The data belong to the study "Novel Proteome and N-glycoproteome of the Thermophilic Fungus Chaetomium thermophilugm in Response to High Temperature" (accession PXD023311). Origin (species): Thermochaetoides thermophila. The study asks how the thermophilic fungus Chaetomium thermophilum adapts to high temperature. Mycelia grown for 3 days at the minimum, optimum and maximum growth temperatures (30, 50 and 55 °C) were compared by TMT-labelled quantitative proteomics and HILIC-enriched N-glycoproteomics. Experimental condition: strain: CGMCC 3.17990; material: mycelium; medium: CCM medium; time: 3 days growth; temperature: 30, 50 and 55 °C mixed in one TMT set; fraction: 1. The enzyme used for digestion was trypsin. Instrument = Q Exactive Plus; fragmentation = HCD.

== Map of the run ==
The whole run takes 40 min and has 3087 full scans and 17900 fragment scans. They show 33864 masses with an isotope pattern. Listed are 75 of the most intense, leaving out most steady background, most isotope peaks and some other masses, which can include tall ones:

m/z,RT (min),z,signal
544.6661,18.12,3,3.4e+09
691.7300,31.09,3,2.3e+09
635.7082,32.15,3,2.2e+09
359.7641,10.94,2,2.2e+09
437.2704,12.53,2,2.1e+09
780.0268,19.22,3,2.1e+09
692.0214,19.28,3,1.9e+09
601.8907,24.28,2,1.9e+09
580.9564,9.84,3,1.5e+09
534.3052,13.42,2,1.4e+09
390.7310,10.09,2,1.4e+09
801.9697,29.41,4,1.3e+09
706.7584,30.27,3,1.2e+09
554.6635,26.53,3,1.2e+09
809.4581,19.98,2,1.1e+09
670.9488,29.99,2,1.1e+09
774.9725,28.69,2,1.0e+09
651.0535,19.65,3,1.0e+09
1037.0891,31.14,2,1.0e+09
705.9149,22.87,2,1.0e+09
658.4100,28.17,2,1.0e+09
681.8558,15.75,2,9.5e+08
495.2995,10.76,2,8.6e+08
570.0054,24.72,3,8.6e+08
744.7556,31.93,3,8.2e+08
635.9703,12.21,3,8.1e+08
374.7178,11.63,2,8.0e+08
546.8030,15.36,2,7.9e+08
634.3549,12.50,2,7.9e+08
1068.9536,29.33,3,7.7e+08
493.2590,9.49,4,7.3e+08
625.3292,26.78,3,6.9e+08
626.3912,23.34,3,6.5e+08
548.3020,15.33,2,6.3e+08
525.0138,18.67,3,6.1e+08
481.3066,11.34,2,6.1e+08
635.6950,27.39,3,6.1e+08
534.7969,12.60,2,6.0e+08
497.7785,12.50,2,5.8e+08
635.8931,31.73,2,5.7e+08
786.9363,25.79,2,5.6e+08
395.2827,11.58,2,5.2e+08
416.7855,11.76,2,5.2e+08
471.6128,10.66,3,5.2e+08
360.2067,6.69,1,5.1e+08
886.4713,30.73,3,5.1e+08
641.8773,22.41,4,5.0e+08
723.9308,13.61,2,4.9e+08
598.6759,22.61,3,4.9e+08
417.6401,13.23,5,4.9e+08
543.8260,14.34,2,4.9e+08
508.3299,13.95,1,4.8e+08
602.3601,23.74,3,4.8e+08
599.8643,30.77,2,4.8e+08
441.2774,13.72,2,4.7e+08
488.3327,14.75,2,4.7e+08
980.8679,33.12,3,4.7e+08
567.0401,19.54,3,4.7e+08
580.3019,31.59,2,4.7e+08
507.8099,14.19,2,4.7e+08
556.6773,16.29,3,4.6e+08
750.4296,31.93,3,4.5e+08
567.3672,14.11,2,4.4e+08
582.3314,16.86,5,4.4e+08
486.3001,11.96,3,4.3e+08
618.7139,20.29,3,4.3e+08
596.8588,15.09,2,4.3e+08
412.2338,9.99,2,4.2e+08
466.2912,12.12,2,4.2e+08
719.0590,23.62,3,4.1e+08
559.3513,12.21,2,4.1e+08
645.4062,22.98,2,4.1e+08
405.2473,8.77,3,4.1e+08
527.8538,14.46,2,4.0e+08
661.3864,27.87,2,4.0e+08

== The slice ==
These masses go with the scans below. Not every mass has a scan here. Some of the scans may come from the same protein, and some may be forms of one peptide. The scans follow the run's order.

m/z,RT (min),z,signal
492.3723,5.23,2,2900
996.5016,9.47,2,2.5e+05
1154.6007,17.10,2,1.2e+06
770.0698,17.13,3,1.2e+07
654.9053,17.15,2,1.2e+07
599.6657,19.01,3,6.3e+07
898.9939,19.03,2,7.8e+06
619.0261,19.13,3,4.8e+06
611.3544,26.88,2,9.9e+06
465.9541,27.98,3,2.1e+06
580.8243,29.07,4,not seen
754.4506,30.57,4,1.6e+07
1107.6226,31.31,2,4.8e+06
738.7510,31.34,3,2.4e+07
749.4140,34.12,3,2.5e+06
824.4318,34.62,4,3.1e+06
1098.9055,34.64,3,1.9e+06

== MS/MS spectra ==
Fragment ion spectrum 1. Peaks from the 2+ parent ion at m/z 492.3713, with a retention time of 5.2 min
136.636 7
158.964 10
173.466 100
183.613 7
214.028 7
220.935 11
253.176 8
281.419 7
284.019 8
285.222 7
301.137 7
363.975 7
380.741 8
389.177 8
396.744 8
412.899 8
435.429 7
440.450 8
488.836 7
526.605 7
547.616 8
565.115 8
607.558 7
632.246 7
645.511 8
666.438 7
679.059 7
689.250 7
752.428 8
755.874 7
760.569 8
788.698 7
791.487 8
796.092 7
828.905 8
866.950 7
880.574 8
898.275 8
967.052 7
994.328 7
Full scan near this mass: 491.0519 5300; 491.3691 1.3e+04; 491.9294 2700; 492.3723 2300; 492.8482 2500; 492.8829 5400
First choice: no confident match

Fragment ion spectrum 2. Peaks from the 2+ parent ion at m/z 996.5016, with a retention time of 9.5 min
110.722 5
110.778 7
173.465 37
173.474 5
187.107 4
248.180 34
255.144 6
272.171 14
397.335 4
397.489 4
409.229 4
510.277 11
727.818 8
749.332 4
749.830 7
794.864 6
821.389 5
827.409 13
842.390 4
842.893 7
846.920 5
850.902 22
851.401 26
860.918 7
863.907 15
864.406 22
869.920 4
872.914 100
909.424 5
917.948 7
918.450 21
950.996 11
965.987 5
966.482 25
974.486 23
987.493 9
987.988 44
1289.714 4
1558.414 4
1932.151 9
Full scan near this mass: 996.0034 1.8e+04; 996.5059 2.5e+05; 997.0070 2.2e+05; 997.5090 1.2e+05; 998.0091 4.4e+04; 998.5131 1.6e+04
First choice: not identified

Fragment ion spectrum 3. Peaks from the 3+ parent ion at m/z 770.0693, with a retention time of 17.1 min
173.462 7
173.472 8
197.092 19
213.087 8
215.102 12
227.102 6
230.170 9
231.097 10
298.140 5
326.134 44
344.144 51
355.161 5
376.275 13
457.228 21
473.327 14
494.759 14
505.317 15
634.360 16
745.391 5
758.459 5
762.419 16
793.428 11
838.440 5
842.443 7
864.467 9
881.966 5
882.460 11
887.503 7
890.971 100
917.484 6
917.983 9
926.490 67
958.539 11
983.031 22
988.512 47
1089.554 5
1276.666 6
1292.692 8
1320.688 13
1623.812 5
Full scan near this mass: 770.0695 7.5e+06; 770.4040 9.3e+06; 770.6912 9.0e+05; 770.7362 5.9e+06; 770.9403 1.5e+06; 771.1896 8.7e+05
First choice: (ac)-ATEIAPGRPGNLTPEQEEK(tmt) (very high, 99%)
Source protein: Putative phosphatidylinositol transporter protein (CTHT_0017550, G0S2K5, Chaetomium thermophilum)
Fragment annotation: b2-H2O 197.09; int TE-H2O 213.09; b2 215.10; int PE 227.10; whole tag 230.17; int TE 231.10; b3-H2O 326.13; b3 344.14; int PEQ 355.16; y1 376.28; b4 457.23; y6++ 494.76; y2 505.32; y3 634.36; y4-NH3 745.39; y4 762.42; b8 838.44; y13++ 842.44; y14-H2O++ 881.97; y14-NH3++ 882.46; y14++ 890.97; b9-H2O 917.48; y15-NH3++ 917.98; y15++ 926.49; y16++ 983.03; y6 988.51; y7 1089.55; a13 1292.69; b13 1320.69

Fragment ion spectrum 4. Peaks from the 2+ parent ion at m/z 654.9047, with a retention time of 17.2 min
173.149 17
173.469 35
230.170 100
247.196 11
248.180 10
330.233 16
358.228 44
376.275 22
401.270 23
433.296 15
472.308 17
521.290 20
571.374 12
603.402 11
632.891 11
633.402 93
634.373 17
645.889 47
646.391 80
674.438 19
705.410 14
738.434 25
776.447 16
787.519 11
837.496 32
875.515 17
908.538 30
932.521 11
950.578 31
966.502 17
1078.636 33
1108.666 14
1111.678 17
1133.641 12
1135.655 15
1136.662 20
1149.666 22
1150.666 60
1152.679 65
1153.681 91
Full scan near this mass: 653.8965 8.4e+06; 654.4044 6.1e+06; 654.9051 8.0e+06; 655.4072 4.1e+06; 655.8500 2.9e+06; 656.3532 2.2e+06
First choice: none found

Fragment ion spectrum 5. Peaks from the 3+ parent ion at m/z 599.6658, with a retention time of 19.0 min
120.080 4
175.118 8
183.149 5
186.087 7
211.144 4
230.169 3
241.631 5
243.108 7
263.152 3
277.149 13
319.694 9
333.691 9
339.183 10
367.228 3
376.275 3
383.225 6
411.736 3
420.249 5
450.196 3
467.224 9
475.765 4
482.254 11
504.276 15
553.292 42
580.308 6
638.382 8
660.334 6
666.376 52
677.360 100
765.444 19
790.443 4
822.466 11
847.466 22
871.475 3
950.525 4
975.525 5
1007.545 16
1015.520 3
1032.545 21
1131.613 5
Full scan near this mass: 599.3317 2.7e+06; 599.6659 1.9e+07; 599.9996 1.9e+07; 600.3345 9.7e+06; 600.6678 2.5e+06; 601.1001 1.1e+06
First choice: (tmt)-HDAIVGQGIPIYER (very high, 99%)
Source protein: Uncharacterized protein (CTHT_0028760, G0S7T6, Chaetomium thermophilum)
Fragment annotation: y1 175.12; int IP-CO 183.15; int GQ 186.09; int IP 211.14; whole tag 230.17; b2++ 241.63; int GQG 243.11; b3++ 277.15; b4++ 333.69; y5++ 339.18; b1 367.23; b5++ 383.23; b6++ 411.74; y3-NH3 450.20; y3 467.22; b7++ 475.77; b2 482.25; b8++ 504.28; b3 553.29; y4 580.31; a4 638.38; y5-NH3 660.33; b4 666.38; y5 677.36; b5 765.44; y6 790.44; b6 822.47; y7 847.47; b7 950.53; y8 975.53; b8 1007.55; y9-NH3 1015.52; y9 1032.55; y10 1131.61

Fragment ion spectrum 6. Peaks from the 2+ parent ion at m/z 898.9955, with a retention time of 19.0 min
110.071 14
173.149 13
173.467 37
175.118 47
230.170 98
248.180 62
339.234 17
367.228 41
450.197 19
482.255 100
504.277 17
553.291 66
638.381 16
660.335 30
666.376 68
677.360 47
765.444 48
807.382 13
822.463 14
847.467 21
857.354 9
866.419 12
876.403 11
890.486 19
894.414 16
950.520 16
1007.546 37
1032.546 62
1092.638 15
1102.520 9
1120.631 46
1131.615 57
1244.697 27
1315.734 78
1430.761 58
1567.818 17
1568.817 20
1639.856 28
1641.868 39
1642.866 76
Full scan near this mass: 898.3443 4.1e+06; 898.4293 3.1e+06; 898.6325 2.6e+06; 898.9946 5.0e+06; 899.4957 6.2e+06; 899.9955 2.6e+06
The same neutral mass as scan 5, in a different charge state and at about the same time. The peaks in common include that scan's b7, b8, b8++, y1, y5, y7, y9 and y10.
First choice: (tmt)-HDAIVGQGIPIYER (very high, 99%)
Source protein: Uncharacterized protein (CTHT_0028760, G0S7T6, Chaetomium thermophilum)
Fragment annotation: immonium H 110.07; y1 175.12; whole tag 230.17; a1 339.23; b1 367.23; y3-NH3 450.20; b2 482.26; b8++ 504.28; b3 553.29; a4 638.38; y5-NH3 660.34; b4 666.38; y5 677.36; b5 765.44; b6 822.46; y7 847.47; parent-NH3++ 890.49; b7 950.52; b8 1007.55; y9 1032.55; a9 1092.64; b9 1120.63; y10 1131.62; y11 1244.70; y12 1315.73; y13 1430.76

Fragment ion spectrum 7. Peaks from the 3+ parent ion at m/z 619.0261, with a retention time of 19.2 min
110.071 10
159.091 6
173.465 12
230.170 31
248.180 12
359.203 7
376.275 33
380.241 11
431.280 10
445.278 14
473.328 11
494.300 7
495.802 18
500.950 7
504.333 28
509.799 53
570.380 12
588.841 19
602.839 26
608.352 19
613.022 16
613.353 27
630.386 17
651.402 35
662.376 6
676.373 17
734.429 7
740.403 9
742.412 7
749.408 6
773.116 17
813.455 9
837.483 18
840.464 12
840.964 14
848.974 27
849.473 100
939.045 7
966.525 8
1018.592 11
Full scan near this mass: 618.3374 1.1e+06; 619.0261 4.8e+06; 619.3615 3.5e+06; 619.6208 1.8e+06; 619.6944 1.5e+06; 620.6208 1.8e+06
First choice: (tmt)-K(tmt)SSQEWFQK(tmt) (very high, 99%)
Source protein: MYND-type domain-containing protein (CTHT_0018760, G0S2W8, Chaetomium thermophilum)
Fragment annotation: immonium W 159.09; whole tag 230.17; y1 376.28; b4++ 445.28; y2 504.33; b5++ 509.80; b6++ 602.84; parent-H2O+++ 613.02; parent-NH3+++ 613.35; y3 651.40; b7++ 676.37; b8++ 740.40; y4 837.48; y5 966.53; b5 1018.59

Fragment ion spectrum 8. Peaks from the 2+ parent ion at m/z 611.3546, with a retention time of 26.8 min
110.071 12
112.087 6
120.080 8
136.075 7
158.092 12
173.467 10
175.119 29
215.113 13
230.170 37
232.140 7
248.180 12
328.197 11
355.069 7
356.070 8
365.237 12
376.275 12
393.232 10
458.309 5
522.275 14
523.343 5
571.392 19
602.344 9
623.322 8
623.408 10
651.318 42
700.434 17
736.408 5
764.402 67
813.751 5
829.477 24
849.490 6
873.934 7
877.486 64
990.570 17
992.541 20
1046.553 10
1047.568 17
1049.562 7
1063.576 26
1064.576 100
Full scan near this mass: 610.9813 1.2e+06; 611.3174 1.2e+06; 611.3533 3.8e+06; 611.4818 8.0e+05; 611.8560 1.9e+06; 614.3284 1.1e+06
First choice: (tmt)-YEELLLGR (very high, 99%)
Source protein: MYND-type domain-containing protein (CTHT_0018760, G0S2W8, Chaetomium thermophilum)
Fragment annotation: immonium R-NH3 112.09; immonium Y 136.08; y1-NH3 158.09; y1 175.12; y2-NH3 215.11; whole tag 230.17; y2 232.14; y3-NH3 328.20; a1 365.24; b1 393.23; y4 458.31; b2 522.28; y5 571.39; parent-H2O++ 602.34; a3 623.32; b3 651.32; y6 700.43; a4 736.41; b4 764.40; y7 829.48; a5 849.49; b5 877.49; b6 990.57

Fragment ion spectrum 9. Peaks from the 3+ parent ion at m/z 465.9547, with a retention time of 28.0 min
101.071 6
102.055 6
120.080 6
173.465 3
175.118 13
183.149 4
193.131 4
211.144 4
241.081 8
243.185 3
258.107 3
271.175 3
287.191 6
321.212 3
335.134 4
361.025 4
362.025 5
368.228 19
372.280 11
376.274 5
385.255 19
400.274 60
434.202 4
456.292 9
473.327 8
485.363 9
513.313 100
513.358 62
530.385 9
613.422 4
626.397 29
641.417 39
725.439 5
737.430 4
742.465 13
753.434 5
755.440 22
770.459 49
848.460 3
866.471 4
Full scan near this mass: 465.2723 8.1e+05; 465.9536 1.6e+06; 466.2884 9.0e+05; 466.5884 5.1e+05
First choice: (tmt)-GLIQELGAPLR (very high, 99%)
Source protein: Uncharacterized protein (CTHT_0058120, G0SCR1, Chaetomium thermophilum)
Fragment annotation: immonium Q 101.07; immonium E 102.06; y1 175.12; int PL-CO 183.15; y3++ 193.13; int PL 211.14; int QE 258.11; y2-NH3 271.18; b1 287.19; y3-NH3 368.23; a2 372.28; y3 385.26; b2 400.27; y4 456.29; a3 485.36; y5 513.31; b3 513.36; a4 613.42; y6 626.40; b4 641.42; y7-H2O 737.43; a5 742.47; b5-NH3 753.43; y7 755.44; b5 770.46; y8-NH3 866.47

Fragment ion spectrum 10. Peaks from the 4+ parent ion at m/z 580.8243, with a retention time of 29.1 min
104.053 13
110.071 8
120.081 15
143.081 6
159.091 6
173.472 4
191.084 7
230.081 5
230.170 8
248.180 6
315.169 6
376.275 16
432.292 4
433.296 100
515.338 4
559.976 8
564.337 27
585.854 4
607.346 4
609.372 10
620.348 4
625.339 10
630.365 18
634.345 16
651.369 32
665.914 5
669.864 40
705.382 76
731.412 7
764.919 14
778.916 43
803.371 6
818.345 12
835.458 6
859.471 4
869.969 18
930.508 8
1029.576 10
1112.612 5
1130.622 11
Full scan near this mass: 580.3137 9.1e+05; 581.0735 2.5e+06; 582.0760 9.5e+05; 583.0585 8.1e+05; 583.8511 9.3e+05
First choice: (tmt)-ITADTQAVTHAAFLSMGK(tmt) (very high, 99%)
Source protein: Prephenate dehydrogenase [NADP(+)] (CTHT_0027030, G0S6V7, Chaetomium thermophilum)
Fragment annotation: immonium M 104.05; immonium H 110.07; immonium F 120.08; int AA 143.08; whole tag 230.17; y1 376.28; y2 433.30; b3 515.34; y3 564.34; b10-H2O++ 625.34; b4 630.37; b10++ 634.35; y4 651.37; b11++ 669.86; b12++ 705.38; b5 731.41; b13++ 778.92; b14++ 835.46; b6 859.47; b15-H2O++ 869.97; b7 930.51; b8 1029.58; b9-H2O 1112.61; b9 1130.62

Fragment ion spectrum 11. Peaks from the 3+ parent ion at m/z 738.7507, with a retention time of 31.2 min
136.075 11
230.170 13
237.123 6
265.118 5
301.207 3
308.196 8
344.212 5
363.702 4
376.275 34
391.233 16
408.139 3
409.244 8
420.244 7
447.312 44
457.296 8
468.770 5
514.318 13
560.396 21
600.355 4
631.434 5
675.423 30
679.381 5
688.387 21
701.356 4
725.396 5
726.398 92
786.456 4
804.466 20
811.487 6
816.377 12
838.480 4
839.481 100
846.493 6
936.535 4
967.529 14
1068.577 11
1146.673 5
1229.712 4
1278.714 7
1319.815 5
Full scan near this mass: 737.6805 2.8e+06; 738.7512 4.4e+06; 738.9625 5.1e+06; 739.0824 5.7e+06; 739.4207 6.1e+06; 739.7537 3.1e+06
First choice: (tmt)-NLGPDLPPLTYEDLAK(tmt) (very high, 99%)
Source protein: Uncharacterized protein (CTHT_0058120, G0SCR1, Chaetomium thermophilum)
Fragment annotation: immonium Y 136.08; whole tag 230.17; int TY-CO 237.12; int TY 265.12; int LPP 308.20; b1 344.21; y1 376.28; int YED 408.14; int PPLT 409.24; y2 447.31; b2 457.30; b3 514.32; y3 560.40; y4 675.42; y10-H2O++ 679.38; y10++ 688.39; b5 726.40; y5-H2O 786.46; y5 804.47; a6 811.49; b6 839.48; b7 936.54; y6 967.53; y7 1068.58; b9 1146.67; b10-H2O 1229.71; y9 1278.71

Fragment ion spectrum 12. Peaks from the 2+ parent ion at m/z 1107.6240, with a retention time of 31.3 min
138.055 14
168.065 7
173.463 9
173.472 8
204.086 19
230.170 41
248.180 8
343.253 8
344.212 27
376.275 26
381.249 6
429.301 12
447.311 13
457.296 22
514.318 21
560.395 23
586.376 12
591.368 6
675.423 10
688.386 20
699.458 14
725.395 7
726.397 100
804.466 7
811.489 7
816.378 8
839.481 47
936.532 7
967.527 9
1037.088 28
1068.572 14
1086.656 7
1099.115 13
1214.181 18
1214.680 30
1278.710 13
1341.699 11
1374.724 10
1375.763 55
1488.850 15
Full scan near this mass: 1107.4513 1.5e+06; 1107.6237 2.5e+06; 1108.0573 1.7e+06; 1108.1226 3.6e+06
The same neutral mass as scan 11, at another charge and at about the same time. The peaks in common include that scan's y2, y3, y4, y5, y6, y7, y9 and y10++.
First choice: (tmt)-NLGPDLPPLTYEDLAK(tmt) (very high, 99%)
Source protein: Uncharacterized protein (CTHT_0058120, G0SCR1, Chaetomium thermophilum)
Fragment annotation: whole tag 230.17; b1 344.21; y1 376.28; a2 429.30; y2 447.31; b2 457.30; b3 514.32; y3 560.40; y4 675.42; y10++ 688.39; b5 726.40; y5 804.47; a6 811.49; b6 839.48; b7 936.53; y6 967.53; y7 1068.57; parent-NH3++ 1099.12; y9 1278.71; y10 1375.76; y11 1488.85

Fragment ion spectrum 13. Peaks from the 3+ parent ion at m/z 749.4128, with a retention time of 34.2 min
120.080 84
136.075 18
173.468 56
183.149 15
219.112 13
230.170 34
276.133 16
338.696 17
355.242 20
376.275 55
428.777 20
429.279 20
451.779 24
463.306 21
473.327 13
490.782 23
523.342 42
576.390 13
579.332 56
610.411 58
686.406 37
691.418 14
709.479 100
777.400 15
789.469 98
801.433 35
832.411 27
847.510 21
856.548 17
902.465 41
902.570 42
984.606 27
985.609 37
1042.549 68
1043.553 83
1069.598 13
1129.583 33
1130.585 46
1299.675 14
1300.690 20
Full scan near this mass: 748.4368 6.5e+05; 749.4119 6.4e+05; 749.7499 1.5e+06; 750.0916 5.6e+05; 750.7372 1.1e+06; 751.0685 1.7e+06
First choice: (tmt)-SYVPIIVDEVTN(deam)YFK(tmt) (very high, 99%)
Source protein: Uncharacterized protein (CTHT_0058120, G0SCR1, Chaetomium thermophilum)
Fragment annotation: immonium F 120.08; immonium Y 136.08; whole tag 230.17; y1 376.28; y2 523.34; b3 579.33; y3 686.41; b5 789.47; y4 801.43; y7 1130.59

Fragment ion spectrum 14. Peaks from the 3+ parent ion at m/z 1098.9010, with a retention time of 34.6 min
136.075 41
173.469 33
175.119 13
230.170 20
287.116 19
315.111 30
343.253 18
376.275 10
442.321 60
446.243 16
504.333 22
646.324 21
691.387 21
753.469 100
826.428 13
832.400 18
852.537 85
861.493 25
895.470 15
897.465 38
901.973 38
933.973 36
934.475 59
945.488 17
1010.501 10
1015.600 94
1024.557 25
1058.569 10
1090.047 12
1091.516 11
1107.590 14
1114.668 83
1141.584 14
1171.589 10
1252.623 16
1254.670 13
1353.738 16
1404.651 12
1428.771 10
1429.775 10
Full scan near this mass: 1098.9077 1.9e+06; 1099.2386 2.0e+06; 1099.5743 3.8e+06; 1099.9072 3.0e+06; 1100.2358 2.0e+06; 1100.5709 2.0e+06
First choice: (tmt)-IVPVDVYVPGC(cam)PPTSEALM(ox)YGIFQLQR (high, 90%)
Source protein: NADH-ubiquinone oxidoreductase-like protein (CTHT_0046020, G0S9I6, Chaetomium thermophilum)
Fragment annotation: immonium Y 136.08; y1 175.12; whole tag 230.17; int PGC(cam) 315.11; b1 343.25; b2 442.32; y5 691.39; b5 753.47; b6 852.54; y7 861.49; y16-CH4SO++ 901.97; y16++ 933.97; y16++ isotope 934.48; b7 1015.60; y8 1024.56; y9-CH4SO 1107.59; b8 1114.67; y9 1171.59; b11 1428.77; b11 isotope 1429.78

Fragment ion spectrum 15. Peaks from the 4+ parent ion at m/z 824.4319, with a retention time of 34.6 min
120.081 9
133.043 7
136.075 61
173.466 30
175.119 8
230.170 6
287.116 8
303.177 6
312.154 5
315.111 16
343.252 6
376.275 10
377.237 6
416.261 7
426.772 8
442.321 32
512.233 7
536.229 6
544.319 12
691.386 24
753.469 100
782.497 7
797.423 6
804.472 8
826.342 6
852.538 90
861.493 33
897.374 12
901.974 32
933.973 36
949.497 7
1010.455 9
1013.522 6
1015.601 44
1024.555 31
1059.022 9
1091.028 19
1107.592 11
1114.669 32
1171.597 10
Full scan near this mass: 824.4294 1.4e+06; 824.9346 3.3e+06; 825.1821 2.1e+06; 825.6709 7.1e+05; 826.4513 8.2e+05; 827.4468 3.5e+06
Same neutral mass as scan 14, at another charge and at about the same time. Shared peaks include scan 14's b7, b8, y1, y5, y7, y8, y9 and y16++.
First choice: (tmt)-IVPVDVYVPGC(cam)PPTSEALM(ox)YGIFQLQR (very high, 99%)
Source protein: NADH-ubiquinone oxidoreductase-like protein (CTHT_0046020, G0S9I6, Chaetomium thermophilum)
Fragment annotation: immonium F 120.08; immonium C(cam) 133.04; immonium Y 136.08; y1 175.12; whole tag 230.17; y2 303.18; int PVD 312.15; int PGC(cam) 315.11; b1 343.25; y3 416.26; b2 442.32; int PPTSE 512.23; y4 544.32; y5 691.39; b5 753.47; y6 804.47; b6 852.54; y7 861.49; y16-CH4SO++ 901.97; y16++ 933.97; b7 1015.60; y8 1024.56; y19-CH4SO++ 1059.02; y19++ 1091.03; y9-CH4SO 1107.59; b8 1114.67; y9 1171.60

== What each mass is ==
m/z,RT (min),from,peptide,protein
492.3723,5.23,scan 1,not assigned,-
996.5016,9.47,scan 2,not assigned,-
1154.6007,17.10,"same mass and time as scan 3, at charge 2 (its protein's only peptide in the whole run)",(ac)-ATEIAPGRPGNLTPEQEEK(tmt),Putative phosphatidylinositol transporter protein (G0S2K5) (rests on one peptide)
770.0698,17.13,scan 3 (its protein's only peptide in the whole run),(ac)-ATEIAPGRPGNLTPEQEEK(tmt),Putative phosphatidylinositol transporter protein (G0S2K5) (rests on one peptide)
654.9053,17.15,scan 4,not assigned,-
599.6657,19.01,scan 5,(tmt)-HDAIVGQGIPIYER,Uncharacterized protein (G0S7T6)
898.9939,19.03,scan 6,(tmt)-HDAIVGQGIPIYER,Uncharacterized protein (G0S7T6)
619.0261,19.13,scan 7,(tmt)-K(tmt)SSQEWFQK(tmt),MYND-type domain-containing protein (G0S2W8)
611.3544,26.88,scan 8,(tmt)-YEELLLGR,MYND-type domain-containing protein (G0S2W8)
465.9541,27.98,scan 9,(tmt)-GLIQELGAPLR,Uncharacterized protein (G0SCR1)
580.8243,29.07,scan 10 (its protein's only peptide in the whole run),(tmt)-ITADTQAVTHAAFLSMGK(tmt),Prephenate dehydrogenase [NADP(+)] (G0S6V7) (rests on one peptide)
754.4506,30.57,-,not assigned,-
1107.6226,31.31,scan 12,(tmt)-NLGPDLPPLTYEDLAK(tmt),Uncharacterized protein (G0SCR1)
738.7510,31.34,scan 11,(tmt)-NLGPDLPPLTYEDLAK(tmt),Uncharacterized protein (G0SCR1)
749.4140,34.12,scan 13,(tmt)-SYVPIIVDEVTN(deam)YFK(tmt),Uncharacterized protein (G0SCR1)
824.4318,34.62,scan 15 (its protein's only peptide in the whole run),(tmt)-IVPVDVYVPGC(cam)PPTSEALM(ox)YGIFQLQR,NADH-ubiquinone oxidoreductase-like protein (G0S9I6) (rests on one peptide)
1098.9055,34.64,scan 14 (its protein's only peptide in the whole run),(tmt)-IVPVDVYVPGC(cam)PPTSEALM(ox)YGIFQLQR,NADH-ubiquinone oxidoreductase-like protein (G0S9I6) (rests on one peptide)

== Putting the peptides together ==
- Scans 7 and 8: 2 peptides of MYND-type domain-containing protein (CTHT_0018760, G0S2W8, Chaetomium thermophilum). These scans cover residues 160-168 and 407-414 of its 1298 residues.
- Scans 9, 11, 12 and 13: 3 peptides of Uncharacterized protein (CTHT_0058120, G0SCR1, Chaetomium thermophilum). These scans cover residues 68-78, 227-241 and 405-420 of its 594 residues.